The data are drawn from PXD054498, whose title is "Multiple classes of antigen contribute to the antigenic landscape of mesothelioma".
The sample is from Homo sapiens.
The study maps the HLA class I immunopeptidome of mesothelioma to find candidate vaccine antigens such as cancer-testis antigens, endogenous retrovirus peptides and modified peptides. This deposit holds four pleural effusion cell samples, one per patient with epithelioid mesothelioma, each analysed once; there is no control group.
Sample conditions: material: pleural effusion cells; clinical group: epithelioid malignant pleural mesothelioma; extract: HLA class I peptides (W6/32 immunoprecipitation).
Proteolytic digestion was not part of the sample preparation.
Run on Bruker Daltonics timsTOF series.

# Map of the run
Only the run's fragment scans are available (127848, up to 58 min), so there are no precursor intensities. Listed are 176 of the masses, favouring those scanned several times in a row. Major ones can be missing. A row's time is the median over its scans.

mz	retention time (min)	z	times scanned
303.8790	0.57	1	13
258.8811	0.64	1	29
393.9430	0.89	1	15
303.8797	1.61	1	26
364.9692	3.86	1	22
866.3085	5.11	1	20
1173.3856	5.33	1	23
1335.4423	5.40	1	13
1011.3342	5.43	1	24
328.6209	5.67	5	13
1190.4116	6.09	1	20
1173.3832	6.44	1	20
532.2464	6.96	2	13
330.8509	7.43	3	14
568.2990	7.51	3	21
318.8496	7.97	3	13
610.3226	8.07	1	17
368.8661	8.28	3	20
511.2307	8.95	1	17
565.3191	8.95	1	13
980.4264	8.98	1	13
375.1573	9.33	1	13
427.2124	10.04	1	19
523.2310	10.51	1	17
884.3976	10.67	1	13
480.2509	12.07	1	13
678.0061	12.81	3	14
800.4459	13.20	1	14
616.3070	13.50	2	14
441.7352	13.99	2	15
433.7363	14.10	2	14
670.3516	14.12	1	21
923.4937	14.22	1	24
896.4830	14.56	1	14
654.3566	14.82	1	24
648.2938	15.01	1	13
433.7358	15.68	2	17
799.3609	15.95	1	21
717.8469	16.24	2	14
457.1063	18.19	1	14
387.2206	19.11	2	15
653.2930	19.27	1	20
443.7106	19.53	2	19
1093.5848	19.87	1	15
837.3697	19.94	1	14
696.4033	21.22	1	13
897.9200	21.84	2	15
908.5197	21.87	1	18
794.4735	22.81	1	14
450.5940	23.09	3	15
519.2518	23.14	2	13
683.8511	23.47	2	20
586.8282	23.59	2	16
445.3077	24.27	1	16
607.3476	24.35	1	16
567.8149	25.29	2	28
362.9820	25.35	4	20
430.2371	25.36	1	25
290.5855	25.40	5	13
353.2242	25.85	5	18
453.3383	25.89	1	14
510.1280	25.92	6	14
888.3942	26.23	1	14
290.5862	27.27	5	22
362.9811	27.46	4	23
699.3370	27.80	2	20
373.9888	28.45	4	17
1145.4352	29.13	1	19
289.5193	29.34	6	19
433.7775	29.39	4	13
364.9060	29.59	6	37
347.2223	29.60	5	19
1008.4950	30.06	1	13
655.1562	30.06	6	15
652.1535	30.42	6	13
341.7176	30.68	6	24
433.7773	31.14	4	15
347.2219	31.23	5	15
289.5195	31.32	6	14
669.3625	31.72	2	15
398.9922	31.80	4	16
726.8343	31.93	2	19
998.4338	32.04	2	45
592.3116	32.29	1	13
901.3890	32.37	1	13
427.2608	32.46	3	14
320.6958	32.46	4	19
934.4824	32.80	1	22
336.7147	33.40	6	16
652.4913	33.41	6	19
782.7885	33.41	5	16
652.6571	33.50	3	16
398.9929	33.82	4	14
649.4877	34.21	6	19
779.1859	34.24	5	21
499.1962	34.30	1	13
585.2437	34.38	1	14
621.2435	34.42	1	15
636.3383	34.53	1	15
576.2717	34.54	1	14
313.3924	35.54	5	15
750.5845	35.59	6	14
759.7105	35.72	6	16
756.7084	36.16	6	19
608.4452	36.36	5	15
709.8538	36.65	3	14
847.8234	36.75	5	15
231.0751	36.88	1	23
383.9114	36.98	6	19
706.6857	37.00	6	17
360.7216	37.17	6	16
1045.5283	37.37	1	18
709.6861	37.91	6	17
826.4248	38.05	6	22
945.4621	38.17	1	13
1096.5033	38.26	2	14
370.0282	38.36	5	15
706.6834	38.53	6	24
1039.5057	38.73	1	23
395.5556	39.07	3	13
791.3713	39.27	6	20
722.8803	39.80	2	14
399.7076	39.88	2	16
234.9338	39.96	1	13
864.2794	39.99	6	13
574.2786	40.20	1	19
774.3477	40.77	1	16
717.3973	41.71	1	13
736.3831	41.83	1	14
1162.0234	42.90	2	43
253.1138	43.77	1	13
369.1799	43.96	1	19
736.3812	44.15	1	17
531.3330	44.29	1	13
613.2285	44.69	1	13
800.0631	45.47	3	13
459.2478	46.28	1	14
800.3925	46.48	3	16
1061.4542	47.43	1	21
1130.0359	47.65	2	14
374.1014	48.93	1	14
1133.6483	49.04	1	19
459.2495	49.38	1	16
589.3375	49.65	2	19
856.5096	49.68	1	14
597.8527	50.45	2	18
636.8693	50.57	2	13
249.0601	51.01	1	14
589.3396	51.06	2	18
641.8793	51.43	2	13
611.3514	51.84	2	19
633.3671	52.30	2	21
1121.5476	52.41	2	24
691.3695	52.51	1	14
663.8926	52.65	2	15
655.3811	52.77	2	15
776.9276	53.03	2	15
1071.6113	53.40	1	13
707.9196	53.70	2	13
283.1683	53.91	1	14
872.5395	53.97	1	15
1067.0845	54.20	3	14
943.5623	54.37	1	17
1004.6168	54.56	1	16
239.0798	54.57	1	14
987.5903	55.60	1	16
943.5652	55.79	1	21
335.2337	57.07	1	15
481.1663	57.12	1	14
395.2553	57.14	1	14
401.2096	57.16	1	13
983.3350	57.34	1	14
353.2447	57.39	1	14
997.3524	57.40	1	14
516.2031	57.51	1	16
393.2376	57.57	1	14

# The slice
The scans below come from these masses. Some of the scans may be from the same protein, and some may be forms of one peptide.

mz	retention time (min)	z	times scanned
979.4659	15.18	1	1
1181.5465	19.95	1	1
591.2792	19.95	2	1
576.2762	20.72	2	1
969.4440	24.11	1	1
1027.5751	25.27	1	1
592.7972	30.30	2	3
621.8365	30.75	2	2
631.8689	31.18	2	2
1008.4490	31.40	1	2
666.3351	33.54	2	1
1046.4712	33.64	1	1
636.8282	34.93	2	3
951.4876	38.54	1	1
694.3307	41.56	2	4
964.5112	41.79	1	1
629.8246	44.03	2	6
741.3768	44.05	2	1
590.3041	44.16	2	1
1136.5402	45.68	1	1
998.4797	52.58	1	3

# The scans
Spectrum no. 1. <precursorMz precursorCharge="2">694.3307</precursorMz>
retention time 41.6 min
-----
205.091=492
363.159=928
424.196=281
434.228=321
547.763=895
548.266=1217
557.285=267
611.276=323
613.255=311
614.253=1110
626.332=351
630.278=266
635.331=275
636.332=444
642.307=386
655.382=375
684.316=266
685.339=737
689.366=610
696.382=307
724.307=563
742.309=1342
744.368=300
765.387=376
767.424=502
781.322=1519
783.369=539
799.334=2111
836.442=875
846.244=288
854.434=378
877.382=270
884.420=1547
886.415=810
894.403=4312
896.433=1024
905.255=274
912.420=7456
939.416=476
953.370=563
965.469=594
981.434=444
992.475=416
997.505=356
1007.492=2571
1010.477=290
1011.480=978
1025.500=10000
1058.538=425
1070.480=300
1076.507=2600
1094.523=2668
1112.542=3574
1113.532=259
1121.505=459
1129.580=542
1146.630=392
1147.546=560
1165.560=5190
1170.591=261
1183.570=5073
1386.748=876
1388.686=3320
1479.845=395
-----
Peak assignments: y3 = 363.159 | b10-18^2+ = 547.763 | b10-17^2+ = 548.266 | b5 = 614.253 | precursor-18^2+ = 685.339 | b6-18 = 724.307 | b6 = 742.309 | b7-18 = 781.322 | b7 = 799.334 | a8 = 884.420 | b8-18 = 894.403 | b8 = 912.420 | a9 = 997.505 | b9-18 = 1007.492 | b9 = 1025.500 | y9 = 1058.538 | b10-18 = 1094.523 | b10 = 1112.542 | b10 isotope = 1113.532 | y10 = 1129.580 | b11-18 = 1165.560 | b11 = 1183.570
Peptide: EEAFHQGLISAW
Probability: 99%

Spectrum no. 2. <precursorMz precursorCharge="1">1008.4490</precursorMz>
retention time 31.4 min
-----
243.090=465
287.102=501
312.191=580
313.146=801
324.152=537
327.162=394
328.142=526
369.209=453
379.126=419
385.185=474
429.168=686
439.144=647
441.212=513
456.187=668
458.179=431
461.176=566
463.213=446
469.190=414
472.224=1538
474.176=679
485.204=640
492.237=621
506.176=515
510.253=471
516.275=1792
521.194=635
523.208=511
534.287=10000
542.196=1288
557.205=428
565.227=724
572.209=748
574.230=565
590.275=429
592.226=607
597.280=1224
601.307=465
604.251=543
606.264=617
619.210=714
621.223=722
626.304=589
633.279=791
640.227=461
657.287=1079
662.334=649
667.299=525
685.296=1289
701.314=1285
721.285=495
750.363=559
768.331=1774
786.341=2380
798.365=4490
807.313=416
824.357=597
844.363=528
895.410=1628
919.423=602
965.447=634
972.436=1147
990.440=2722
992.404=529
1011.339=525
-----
Peak assignments: int PLT = 312.191 | y3 = 324.152 | int PLTG = 369.209 | y5-18 = 516.275 | y5 = 534.287 | b5 = 572.209 | b6 = 685.296 | y7 = 750.363 | b7-18 = 768.331 | b7 = 786.341 | precursor-18 = 990.440
Peptide: EESEPLTGF
Probability: 99%

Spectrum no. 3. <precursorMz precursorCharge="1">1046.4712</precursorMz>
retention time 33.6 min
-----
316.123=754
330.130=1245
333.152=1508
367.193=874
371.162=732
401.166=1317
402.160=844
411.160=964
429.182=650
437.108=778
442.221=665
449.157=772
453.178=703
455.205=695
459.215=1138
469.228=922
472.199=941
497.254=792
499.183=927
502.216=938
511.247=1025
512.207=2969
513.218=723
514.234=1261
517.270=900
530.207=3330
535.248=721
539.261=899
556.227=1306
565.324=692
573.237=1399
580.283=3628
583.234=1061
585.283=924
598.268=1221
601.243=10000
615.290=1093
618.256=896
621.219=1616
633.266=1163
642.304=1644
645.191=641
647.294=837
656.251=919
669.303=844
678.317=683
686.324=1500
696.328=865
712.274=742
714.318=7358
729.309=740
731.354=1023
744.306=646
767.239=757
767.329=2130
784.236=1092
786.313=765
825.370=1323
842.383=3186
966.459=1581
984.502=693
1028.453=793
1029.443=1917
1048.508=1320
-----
Peak assignments: b3 = 330.130 | y2 = 333.152 | b4 = 401.166 | int EALQ = 442.221 | a5 = 502.216 | b5-18 = 512.207 | b5-18 isotope = 513.218 | y4 = 517.270 | b5 = 530.207 | b6-18 = 583.234 | b6 = 601.243 | a7 = 686.324 | b7-18 = 696.328 | b7 = 714.318 | b8-17 = 825.370 | b8 = 842.383 | precursor-18 = 1028.453 | precursor-17 = 1029.443
Peptide: AEEAEALQW
Probability: 99%

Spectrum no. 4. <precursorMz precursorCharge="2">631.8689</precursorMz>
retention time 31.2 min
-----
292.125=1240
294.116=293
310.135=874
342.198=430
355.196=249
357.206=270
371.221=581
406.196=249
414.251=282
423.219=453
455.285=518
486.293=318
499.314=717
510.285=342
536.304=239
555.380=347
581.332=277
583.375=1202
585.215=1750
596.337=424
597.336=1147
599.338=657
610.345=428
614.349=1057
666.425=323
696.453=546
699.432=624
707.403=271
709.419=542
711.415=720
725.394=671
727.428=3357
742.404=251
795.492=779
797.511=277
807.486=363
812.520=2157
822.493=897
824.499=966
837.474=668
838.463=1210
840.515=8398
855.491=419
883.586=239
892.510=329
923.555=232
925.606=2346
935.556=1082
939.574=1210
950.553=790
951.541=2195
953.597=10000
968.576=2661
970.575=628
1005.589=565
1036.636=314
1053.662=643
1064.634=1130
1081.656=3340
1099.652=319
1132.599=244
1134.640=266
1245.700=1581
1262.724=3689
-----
Peak assignments: y2-18 = 292.125 | y2 = 310.135 | int DIL = 342.198 | int IKD = 357.206 | b3 = 371.221 | y3-17 = 406.196 | y3 = 423.219 | int DILI = 455.285 | b4 = 499.314 | y4 = 536.304 | b5-18 = 596.337 | b5 = 614.349 | a6 = 699.432 | b6-18 = 709.419 | b6 = 727.428 | a7 = 812.520 | b7-18 = 822.493 | b7 = 840.515 | y7 = 892.510 | a8 = 925.606 | b8 = 953.597 | y8 = 1005.589 | a9 = 1053.662 | b9-17 = 1064.634 | b9 = 1081.656 | y9 = 1134.640 | precursor = 1262.724
Peptide: KEIKDILIQY
Probability: 99%

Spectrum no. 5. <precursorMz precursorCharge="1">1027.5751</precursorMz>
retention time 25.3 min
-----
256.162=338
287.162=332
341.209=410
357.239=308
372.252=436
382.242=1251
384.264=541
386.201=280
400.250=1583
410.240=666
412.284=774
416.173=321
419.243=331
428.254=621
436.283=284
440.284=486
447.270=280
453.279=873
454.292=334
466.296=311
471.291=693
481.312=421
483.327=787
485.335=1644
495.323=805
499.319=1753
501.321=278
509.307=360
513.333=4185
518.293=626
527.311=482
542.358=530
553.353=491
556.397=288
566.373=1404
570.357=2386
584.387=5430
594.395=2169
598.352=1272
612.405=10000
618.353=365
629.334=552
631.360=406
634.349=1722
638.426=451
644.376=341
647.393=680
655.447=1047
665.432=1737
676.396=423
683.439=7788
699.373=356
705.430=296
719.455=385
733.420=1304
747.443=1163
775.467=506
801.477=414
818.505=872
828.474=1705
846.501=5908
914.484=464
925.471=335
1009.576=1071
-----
Peak assignments: a4 = 372.252 | b4-18 = 382.242 | b4 = 400.250 | int KALV = 412.284 | y3 = 416.173 | a5 = 485.335 | b5-18 = 495.323 | b5 = 513.333 | b6-18 = 594.395 | b6 = 612.405 | a7 = 655.447 | b7-18 = 665.432 | b7 = 683.439 | y6 = 699.373 | a8 = 818.505 | b8-18 = 828.474 | b8 = 846.501 | y8 = 914.484 | precursor-18 = 1009.576
Peptide: ISKALVAYY
Probability: 99%

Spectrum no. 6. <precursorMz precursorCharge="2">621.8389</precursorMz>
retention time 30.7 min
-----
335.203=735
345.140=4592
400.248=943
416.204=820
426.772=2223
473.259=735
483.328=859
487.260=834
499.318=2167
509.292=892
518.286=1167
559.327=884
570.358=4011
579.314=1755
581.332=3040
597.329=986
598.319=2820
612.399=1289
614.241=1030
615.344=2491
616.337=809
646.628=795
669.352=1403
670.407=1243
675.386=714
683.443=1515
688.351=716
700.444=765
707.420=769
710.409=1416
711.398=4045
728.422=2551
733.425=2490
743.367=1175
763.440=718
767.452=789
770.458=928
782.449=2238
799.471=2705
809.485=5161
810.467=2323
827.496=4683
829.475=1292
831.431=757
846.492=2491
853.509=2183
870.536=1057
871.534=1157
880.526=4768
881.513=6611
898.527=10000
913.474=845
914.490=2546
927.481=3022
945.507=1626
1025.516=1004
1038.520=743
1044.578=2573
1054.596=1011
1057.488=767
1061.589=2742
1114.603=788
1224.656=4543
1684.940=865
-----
Compared with scan 5, this peptide measures about 215.10 Da heavier. The peaks in common include that scan's y8. Moved by the same mass: that scan's b4 to 615.344 (b6 here), b5 to 728.422 (b7 here), b6 to 827.496 (b8 here), b7 to 898.527 (b9 here), b8 to 1061.589 (b10 here).
Peak assignments: y2 = 345.140 | int ISKA = 400.248 | b6-18 = 597.329 | b6-17 = 598.319 | b6 = 615.344 | b6 isotope = 616.337 | b7-18 = 710.409 | b7-17 = 711.398 | b7 = 728.422 | b8-18 = 809.485 | b8-17 = 810.467 | b8 = 827.496 | a9 = 870.536 | a9 isotope = 871.534 | b9-18 = 880.526 | b9 = 898.527 | y8 = 914.490 | b10 = 1061.589 | y10 = 1114.603
Peptide: QSISKALVAYY
Probability: 99%

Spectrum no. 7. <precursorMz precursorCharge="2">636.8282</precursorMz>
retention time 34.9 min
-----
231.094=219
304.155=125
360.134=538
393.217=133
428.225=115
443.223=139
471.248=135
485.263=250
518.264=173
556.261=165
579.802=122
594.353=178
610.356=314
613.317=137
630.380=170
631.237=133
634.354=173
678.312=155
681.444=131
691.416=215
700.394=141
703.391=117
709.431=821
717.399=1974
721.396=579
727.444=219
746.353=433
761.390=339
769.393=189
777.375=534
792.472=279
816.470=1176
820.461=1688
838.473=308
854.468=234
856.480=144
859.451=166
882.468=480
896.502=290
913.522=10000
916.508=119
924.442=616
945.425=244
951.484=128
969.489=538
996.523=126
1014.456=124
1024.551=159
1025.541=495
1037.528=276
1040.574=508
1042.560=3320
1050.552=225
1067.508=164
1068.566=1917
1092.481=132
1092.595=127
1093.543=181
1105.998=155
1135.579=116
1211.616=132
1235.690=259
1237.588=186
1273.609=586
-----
Peak assignments: b2 = 231.094 | b3 = 360.134 | b9^2+ = 485.263 | b5 = 556.261 | int PVGRLS = 610.356 | y6 = 717.399 | b7 = 769.393 | y7 = 816.470 | a8 = 854.468 | b8 = 882.468 | y8-17 = 896.502 | y8 = 913.522 | b9-18 = 951.484 | b9 = 969.489 | y9-18 = 1024.551 | y9-17 = 1025.541 | a10 = 1040.574 | y9 = 1042.560 | b10-18 = 1050.552 | b10 = 1068.566
Peptide: TEEPVGRLSVW
Probability: 99%

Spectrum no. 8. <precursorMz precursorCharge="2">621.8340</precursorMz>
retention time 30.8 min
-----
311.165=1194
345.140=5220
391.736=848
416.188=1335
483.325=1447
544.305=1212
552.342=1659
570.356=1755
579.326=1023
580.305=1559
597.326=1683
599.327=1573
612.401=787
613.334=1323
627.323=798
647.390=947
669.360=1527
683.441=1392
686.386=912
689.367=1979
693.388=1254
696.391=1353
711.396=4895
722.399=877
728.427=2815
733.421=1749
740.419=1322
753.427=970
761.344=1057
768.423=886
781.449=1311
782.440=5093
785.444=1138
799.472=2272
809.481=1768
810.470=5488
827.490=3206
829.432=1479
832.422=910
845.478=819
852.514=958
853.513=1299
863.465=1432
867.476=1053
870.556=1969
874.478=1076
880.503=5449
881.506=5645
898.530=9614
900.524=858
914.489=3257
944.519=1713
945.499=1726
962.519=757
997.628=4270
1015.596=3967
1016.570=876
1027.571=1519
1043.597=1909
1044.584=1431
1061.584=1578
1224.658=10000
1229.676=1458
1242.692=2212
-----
The same precursor as scan 6 and at about the same time. Recurring here: scan 6's b7, b8, b9, b10, y2 and y8.
Peak assignments: b3-18 = 311.165 | y2 = 345.140 | b5 = 544.305 | b6-18 = 597.326 | b7-17 = 711.396 | b7 = 728.427 | b8-18 = 809.481 | b8-17 = 810.470 | b8 = 827.490 | b9-18 = 880.503 | b9-17 = 881.506 | b9 = 898.530 | y8 = 914.489 | y9 = 1027.571 | b10-18 = 1043.597 | b10-18 isotope = 1044.584 | b10 = 1061.584
Peptide: QSISKALVAYY
Probability: 95%

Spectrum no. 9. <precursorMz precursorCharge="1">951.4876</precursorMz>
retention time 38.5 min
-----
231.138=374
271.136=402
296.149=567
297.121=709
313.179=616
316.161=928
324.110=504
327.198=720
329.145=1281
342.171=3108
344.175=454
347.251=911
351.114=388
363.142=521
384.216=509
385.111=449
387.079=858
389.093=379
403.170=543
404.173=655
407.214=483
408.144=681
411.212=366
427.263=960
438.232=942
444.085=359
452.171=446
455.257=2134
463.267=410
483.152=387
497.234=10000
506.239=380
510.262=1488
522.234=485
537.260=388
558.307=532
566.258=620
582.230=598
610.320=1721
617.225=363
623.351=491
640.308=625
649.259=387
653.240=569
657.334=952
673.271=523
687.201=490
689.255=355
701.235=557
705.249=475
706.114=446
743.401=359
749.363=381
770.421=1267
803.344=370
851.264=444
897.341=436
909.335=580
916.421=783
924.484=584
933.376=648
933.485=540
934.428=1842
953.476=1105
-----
Peak assignments: int AAQ = 271.136 | int AQI = 313.179 | int PAF = 316.161 | y2 = 329.145 | b4 = 342.171 | int AAQI = 384.216 | a5 = 427.263 | b5-17 = 438.232 | b5 = 455.257 | y4 = 497.234 | y5 = 610.320 | b7 = 623.351 | b8 = 770.421 | precursor-18 = 933.485
Peptide: AAAQIPAFY
Probability: 99%

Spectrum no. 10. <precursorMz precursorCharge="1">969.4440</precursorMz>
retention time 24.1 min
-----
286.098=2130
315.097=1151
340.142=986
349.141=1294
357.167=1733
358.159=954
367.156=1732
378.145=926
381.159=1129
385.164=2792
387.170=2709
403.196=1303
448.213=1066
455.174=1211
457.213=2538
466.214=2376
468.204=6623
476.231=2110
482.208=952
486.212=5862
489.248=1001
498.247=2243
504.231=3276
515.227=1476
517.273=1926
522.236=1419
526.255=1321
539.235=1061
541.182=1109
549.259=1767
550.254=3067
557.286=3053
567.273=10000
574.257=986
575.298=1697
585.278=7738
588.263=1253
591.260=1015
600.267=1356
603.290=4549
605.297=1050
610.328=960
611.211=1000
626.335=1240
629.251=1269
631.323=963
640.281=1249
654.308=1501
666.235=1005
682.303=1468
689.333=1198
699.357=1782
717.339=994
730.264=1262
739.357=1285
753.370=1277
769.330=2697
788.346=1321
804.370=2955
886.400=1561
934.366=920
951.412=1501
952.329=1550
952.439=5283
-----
Peak assignments: y3 = 367.156 | b4-18 = 385.164 | b4 = 403.196 | y4-18 = 448.213 | y4 = 466.214 | a5 = 476.231 | b5-18 = 486.212 | b5 = 504.231 | y5-18 = 549.259 | y5-17 = 550.254 | y5 = 567.273 | a6 = 575.298 | b6-18 = 585.278 | b6 = 603.290 | a7 = 689.333 | b7 = 717.339 | y7 = 753.370 | b8 = 804.370 | precursor-18 = 951.412 | precursor-17 = 952.439
Peptide: SESVTVNSF
Probability: 99%

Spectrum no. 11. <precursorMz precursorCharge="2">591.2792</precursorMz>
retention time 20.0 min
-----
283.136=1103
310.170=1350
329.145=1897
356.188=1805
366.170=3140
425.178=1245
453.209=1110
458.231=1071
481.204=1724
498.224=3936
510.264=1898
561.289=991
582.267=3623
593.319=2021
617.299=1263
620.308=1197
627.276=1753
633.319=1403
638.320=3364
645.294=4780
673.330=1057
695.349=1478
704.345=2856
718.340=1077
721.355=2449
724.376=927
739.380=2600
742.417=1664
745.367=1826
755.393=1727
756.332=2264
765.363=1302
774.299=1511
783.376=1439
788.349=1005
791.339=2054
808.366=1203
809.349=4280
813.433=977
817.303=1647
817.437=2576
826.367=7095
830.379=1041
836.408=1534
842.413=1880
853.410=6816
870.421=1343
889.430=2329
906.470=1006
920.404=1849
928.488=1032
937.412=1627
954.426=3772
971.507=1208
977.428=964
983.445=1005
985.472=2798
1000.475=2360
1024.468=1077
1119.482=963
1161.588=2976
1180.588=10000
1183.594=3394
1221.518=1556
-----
Peak assignments: int QPG = 283.136 | y2 = 329.145 | b3 = 356.188 | y3-18 = 425.178 | int PGQTN = 498.224 | b5 = 510.264 | precursor-18^2+ = 582.267 | b6-18 = 620.308 | b6 = 638.320 | int PGQTNF = 645.294 | b7-18 = 721.355 | y7-17 = 809.349 | y7 = 826.367 | b8 = 853.410 | y8 = 954.426 | b9-17 = 983.445 | b9 = 1000.475
Peptide: VQQPGQTNFY
Probability: 99%

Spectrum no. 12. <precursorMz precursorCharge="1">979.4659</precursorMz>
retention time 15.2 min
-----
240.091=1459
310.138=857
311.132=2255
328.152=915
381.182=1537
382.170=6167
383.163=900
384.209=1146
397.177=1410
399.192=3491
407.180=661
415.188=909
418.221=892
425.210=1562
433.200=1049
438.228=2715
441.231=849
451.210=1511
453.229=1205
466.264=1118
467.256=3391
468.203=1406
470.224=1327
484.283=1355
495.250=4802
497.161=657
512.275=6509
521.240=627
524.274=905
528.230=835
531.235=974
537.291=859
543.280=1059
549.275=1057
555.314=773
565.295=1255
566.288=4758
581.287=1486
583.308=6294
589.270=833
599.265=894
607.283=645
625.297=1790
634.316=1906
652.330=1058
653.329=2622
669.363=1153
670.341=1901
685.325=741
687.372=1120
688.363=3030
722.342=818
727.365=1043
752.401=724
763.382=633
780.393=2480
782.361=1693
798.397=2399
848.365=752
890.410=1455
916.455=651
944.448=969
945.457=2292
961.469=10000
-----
Peak assignments: y2 = 310.138 | b3 = 328.152 | b4-18 = 381.182 | b4-17 = 382.170 | y3 = 397.177 | b4 = 399.192 | y4 = 468.203 | a5 = 484.283 | b5-17 = 495.250 | b5 = 512.275 | a6 = 555.314 | b6-18 = 565.295 | b6-17 = 566.288 | y5 = 581.287 | b6 = 583.308 | y6-18 = 634.316 | y6 = 652.330 | b7-17 = 653.329 | b7 = 670.341 | b8-18 = 780.393 | b8 = 798.397 | precursor-18 = 961.469
Peptide: QQAALASQY
Probability: 90%

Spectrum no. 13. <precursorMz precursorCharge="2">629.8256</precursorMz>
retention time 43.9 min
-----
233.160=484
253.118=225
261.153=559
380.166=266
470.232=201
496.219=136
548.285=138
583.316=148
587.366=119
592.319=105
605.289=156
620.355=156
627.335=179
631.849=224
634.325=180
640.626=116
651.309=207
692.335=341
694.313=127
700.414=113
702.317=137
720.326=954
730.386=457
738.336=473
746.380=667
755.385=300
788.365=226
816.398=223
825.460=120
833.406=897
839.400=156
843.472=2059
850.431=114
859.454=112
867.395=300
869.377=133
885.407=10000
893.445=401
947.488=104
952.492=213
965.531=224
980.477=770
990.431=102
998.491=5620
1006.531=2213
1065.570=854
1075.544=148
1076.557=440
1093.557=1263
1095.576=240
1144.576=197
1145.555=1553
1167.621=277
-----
Peak assignments: a2 = 233.160 | b2 = 261.153 | b6 = 651.309 | b7 = 788.365 | b8-18 = 867.395 | b8 = 885.407 | b9-18 = 980.477 | b9 = 998.491 | y10 = 1145.555
Peptide: IFLSCSHPLEL
Probability: 90%
Could also be: LFLPRTDYSF, probability 5%
More than one peptide fits the precursor and some of the fragments.

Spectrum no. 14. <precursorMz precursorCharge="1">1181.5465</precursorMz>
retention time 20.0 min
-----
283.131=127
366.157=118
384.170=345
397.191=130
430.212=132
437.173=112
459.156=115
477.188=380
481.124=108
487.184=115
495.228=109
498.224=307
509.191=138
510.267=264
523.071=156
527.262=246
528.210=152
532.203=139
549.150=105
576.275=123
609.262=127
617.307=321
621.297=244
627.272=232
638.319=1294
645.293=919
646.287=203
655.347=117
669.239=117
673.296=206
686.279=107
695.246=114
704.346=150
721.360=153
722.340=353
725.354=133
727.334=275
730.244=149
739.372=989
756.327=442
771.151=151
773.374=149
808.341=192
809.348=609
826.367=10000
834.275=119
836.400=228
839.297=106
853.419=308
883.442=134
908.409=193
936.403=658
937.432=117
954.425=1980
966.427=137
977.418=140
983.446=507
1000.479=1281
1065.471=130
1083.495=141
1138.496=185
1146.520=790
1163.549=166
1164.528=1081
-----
The same neutral mass as scan 11, at another charge and at about the same time. Recurring here: that scan's b5, b6, b8, b9, y7 and y8.
Peak assignments: int PGQTN = 498.224 | b5 = 510.267 | b6-17 = 621.297 | b6 = 638.319 | int PGQTNF = 645.293 | int PGQTNF isotope = 646.287 | b7-18 = 721.360 | b7-17 = 722.340 | b7 = 739.372 | y7-18 = 808.341 | y7-17 = 809.348 | y7 = 826.367 | b8-17 = 836.400 | b8 = 853.419 | y8-18 = 936.403 | y8 = 954.425 | b9-17 = 983.446 | b9 = 1000.479 | y9-17 = 1065.471 | precursor-18 = 1163.549 | precursor-17 = 1164.528
Peptide: VQQPGQTNFY
Probability: 99%

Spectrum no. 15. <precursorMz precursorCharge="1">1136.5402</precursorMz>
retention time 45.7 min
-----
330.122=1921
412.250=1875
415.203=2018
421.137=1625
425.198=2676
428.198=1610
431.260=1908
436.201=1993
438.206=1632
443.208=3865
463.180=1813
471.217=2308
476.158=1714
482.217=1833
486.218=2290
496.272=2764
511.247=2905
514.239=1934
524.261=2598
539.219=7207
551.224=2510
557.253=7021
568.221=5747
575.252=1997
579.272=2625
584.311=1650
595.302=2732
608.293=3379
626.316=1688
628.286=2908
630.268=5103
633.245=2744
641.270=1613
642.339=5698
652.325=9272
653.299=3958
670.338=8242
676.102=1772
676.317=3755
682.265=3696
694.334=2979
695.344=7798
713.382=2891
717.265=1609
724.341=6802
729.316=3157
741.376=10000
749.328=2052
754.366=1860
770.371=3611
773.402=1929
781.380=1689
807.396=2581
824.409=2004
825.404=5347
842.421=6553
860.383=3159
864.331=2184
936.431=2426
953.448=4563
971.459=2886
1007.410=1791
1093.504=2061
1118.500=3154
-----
Peak assignments: b3 = 330.122 | int ALNL = 412.250 | b4 = 443.208 | b5 = 557.253 | a6 = 642.339 | b6-18 = 652.325 | b6-17 = 653.299 | b6 = 670.338 | y6-18 = 676.317 | y6 = 694.334 | a7 = 713.382 | b7-17 = 724.341 | b7 = 741.376 | y7 = 807.396 | b8-18 = 824.409 | b8-17 = 825.404 | b8 = 842.421 | b9-18 = 953.448 | b9 = 971.459 | precursor-18 = 1118.500
Peptide: EEALNLATEF
Probability: 99%

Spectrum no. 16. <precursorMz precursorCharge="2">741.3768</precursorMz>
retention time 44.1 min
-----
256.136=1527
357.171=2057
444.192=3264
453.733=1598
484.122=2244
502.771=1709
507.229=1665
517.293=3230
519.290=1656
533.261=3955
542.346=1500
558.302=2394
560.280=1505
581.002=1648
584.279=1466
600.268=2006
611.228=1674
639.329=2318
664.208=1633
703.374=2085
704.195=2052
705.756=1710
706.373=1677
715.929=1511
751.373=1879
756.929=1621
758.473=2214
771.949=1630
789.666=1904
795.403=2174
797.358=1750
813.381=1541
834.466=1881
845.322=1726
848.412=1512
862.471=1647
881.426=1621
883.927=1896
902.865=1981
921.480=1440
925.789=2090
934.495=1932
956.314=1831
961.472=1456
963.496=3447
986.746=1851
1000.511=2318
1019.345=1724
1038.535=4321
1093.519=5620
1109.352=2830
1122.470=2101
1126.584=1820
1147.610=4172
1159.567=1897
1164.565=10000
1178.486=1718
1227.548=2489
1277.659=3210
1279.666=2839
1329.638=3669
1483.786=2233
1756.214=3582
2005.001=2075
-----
Peak assignments: b3 = 357.171 | b4 = 444.192 | int YQKV = 519.290 | b11^2+ = 639.329 | y8 = 1038.535 | b9 = 1093.519 | b10 = 1164.565 | b11 = 1277.659
Peptide: VEQSYQKVMALW
Probability: 90%

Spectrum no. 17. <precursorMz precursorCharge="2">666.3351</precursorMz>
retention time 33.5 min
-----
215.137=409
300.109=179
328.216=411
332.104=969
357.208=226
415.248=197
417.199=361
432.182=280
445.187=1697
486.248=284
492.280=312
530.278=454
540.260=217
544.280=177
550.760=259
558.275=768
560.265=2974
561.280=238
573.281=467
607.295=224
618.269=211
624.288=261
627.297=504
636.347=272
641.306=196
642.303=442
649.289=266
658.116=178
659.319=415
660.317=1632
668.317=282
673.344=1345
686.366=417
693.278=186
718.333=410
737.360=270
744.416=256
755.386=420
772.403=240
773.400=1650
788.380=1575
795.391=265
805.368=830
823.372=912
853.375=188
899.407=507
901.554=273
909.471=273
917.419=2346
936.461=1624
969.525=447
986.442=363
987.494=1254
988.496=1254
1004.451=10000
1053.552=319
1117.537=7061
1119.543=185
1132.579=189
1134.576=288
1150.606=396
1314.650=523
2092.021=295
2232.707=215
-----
Peak assignments: b2 = 215.137 | b3 = 328.216 | int SED = 332.104 | int DIK = 357.208 | b4 = 415.248 | y3 = 432.182 | int ISED = 445.187 | int EDIK = 486.248 | int IKSY = 492.280 | b5 = 544.280 | y9-17^2+ = 550.760 | y4 = 560.265 | y10-17^2+ = 607.295 | b6-18 = 641.306 | b6 = 659.319 | y5 = 673.344 | a7 = 744.416 | b7 = 772.403 | y6 = 788.380 | y7-18 = 899.407 | y7 = 917.419 | b9-18 = 969.525 | y8-18 = 986.442 | y8 = 1004.451 | y9 = 1117.537 | b10-18 = 1132.579 | b10 = 1150.606
Peptide: TLISEDIKSYY
Probability: 99%

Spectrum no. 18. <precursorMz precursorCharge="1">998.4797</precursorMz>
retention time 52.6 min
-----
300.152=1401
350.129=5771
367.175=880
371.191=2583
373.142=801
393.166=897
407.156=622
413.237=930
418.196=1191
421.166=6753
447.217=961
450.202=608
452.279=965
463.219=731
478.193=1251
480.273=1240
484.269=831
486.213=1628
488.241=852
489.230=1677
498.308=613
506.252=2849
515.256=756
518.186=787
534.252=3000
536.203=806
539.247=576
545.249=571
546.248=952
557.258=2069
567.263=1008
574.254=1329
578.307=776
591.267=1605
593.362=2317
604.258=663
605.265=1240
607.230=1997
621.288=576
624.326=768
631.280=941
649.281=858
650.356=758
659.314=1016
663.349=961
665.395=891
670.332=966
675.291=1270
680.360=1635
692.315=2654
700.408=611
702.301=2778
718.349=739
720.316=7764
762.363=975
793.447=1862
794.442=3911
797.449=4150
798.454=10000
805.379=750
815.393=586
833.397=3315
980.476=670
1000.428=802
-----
Peak assignments: int DAI = 300.152 | b3 = 350.129 | int AIGE = 371.191 | a4 = 393.166 | int IGEL = 413.237 | b4 = 421.166 | y4-18 = 447.217 | int YDAI = 463.219 | a5 = 506.252 | b5 = 534.252 | y5 = 578.307 | b6 = 591.267 | a7 = 692.315 | b7-18 = 702.301 | b7 = 720.316 | b8-18 = 815.393 | b8 = 833.397 | precursor-18 = 980.476
Peptide: AYDAIGELF
Probability: 99%

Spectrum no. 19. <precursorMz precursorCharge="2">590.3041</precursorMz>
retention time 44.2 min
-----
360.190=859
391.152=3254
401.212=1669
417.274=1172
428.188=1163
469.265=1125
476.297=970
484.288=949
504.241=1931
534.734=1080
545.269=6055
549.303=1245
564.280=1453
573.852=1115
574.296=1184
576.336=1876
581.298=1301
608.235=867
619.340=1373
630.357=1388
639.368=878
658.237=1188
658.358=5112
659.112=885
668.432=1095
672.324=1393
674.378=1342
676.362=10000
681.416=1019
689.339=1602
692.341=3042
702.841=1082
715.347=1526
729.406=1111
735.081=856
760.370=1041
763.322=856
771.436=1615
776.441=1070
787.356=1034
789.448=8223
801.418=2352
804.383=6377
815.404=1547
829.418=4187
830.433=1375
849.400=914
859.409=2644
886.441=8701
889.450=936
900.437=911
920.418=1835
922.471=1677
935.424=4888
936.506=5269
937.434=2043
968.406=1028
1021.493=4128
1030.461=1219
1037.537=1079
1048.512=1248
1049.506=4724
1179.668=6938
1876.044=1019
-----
Peak assignments: b3 = 391.152 | b4 = 504.241 | precursor-18^2+ = 581.298 | y5 = 619.340 | y6-18 = 658.358 | b6-17 = 672.324 | y6 = 676.362 | b6 = 689.339 | y7-18 = 771.436 | b7-17 = 787.356 | y7 = 789.448 | b7 = 804.383 | b8 = 935.424 | y8 = 936.506 | b9 = 1048.512
Peptide: NEFLGKDMLI
Probability: 99%

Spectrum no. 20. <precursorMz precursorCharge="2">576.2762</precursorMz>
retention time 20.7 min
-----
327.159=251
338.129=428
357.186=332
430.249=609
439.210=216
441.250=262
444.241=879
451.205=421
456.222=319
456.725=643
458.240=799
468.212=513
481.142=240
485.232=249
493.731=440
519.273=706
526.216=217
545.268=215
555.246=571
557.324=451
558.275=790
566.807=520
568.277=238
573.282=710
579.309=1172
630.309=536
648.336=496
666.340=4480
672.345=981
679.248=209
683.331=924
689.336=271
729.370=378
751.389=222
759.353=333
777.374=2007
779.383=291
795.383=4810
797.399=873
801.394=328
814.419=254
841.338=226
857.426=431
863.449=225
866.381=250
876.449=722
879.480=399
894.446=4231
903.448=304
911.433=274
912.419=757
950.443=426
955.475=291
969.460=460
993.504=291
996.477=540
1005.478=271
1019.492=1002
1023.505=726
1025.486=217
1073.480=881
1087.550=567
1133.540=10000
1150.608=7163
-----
Peak assignments: y3 = 338.129 | y8-17^2+ = 439.210 | int VESK = 444.241 | y4 = 451.205 | b8-18^2+ = 456.222 | b8-17^2+ = 456.725 | b4-18 = 468.212 | b9-17^2+ = 485.232 | b9^2+ = 493.731 | b5-18 = 555.246 | y5 = 579.309 | y6-18 = 648.336 | y6 = 666.340 | b6-18 = 683.331 | y7-18 = 777.374 | y7 = 795.383 | b7-17 = 797.399 | b7 = 814.419 | y8-18 = 876.449 | y8 = 894.446 | b8-18 = 911.433 | b8-17 = 912.419 | b9-17 = 969.460 | y9-18 = 1005.478 | y9 = 1023.505
Peptide: QEVESKIDGF
Probability: 99%

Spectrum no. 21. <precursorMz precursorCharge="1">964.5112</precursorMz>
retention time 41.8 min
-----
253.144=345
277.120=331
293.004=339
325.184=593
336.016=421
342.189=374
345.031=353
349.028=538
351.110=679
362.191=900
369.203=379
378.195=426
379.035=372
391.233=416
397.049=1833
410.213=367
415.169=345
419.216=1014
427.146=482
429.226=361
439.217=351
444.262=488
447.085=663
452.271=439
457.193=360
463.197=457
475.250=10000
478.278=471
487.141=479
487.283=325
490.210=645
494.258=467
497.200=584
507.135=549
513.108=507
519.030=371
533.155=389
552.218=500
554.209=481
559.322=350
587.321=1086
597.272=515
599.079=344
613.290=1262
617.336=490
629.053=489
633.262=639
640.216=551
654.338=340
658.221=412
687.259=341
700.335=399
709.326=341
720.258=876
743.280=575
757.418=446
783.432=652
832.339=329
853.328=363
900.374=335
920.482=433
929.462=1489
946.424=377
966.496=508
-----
Peak assignments: y3 = 378.195 | a4 = 391.233 | b4 = 419.216 | y4 = 475.250 | a6 = 559.322 | b6 = 587.321 | b8 = 783.432
Peptide: GTFIAPPVY
Probability: 95%

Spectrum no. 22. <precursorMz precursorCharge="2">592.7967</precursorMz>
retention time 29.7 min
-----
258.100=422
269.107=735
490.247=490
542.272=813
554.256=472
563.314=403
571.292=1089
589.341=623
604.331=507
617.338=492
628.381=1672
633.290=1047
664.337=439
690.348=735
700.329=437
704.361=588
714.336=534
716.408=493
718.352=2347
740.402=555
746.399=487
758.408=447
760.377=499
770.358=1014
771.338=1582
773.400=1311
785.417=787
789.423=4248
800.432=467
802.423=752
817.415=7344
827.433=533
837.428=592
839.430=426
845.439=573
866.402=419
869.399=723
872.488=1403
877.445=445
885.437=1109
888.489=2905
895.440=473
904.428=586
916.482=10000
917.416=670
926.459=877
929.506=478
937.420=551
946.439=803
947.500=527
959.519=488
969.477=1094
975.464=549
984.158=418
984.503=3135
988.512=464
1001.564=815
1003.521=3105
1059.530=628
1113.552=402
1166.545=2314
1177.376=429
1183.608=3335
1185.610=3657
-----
Peak assignments: y2 = 269.107 | b5-17 = 554.256 | b5 = 571.292 | a6 = 690.348 | b6-18 = 700.329 | b6 = 718.352 | a7 = 789.423 | b7 = 817.415 | y7 = 885.437 | a8 = 888.489 | b8 = 916.482 | y8 = 984.503 | b9 = 1003.521 | y9 = 1113.552
Peptide: AEVDRFVVSY
Probability: 99%

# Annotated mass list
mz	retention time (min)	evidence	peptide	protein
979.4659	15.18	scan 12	QQAALASQY	PRRC2C
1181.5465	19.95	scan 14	VQQPGQTNFY	PRRC2C
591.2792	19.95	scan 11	VQQPGQTNFY	PRRC2C
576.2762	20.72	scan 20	QEVESKIDGF	SNX18
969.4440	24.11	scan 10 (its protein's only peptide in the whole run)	SESVTVNSF	PPP6R1 (rests on one peptide)
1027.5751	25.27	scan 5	ISKALVAYY	RPS16
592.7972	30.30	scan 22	AEVDRFVVSY	TNXB
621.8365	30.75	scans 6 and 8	QSISKALVAYY	RPS16
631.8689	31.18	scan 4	KEIKDILIQY	RPS16
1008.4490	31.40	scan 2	EESEPLTGF	TNXB
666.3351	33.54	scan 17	TLISEDIKSYY	PTPN1
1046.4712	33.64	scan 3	AEEAEALQW	MACF1
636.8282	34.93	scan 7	TEEPVGRLSVW	TECPR1
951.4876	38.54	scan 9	AAAQIPAFY	PRRC2C
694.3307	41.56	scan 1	EEAFHQGLISAW	MACF1
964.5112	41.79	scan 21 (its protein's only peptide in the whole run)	GTFIAPPVY	MIDEAS (rests on one peptide)
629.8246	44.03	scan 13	IFLSCSHPLEL	MACF1
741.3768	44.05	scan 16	VEQSYQKVMALW	MACF1
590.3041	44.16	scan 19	NEFLGKDMLI	MACF1
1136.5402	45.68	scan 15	EEALNLATEF	MACF1
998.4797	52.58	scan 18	AYDAIGELF	SNX18

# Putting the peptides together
- Scans 1, 3, 13, 15, 16 and 19: 6 peptides of Microtubule-actin cross-linking factor 1, isoforms 1/2/3/4/5 (MACF1, Q9UPN3). These scans cover residues 936-947, 1678-1689, 2274-2284, 2791-2800, 5252-5260 and 6438-6447 of its 7388 residues.
- Scans 2 and 22: 2 peptides of Tenascin-X (TNXB, P22105). These scans cover residues 865-874 and 3832-3840 of its 4244 residues.
- Scans 4, 5, 6 and 8: 3 peptides of Small ribosomal subunit protein uS9 (RPS16, P62249). These scans cover residues 86-96 and 106-115 of its 146 residues.
- Scans 9, 11, 12 and 14: 3 peptides of Protein PRRC2C (PRRC2C, Q9Y520). These scans cover residues 233-241, 2383-2391 and 2561-2570 of its 2896 residues.
- Scans 18 and 20: 2 peptides of Sorting nexin-18 (SNX18, Q96RF0). These scans cover residues 422-431 and 499-507 of its 628 residues.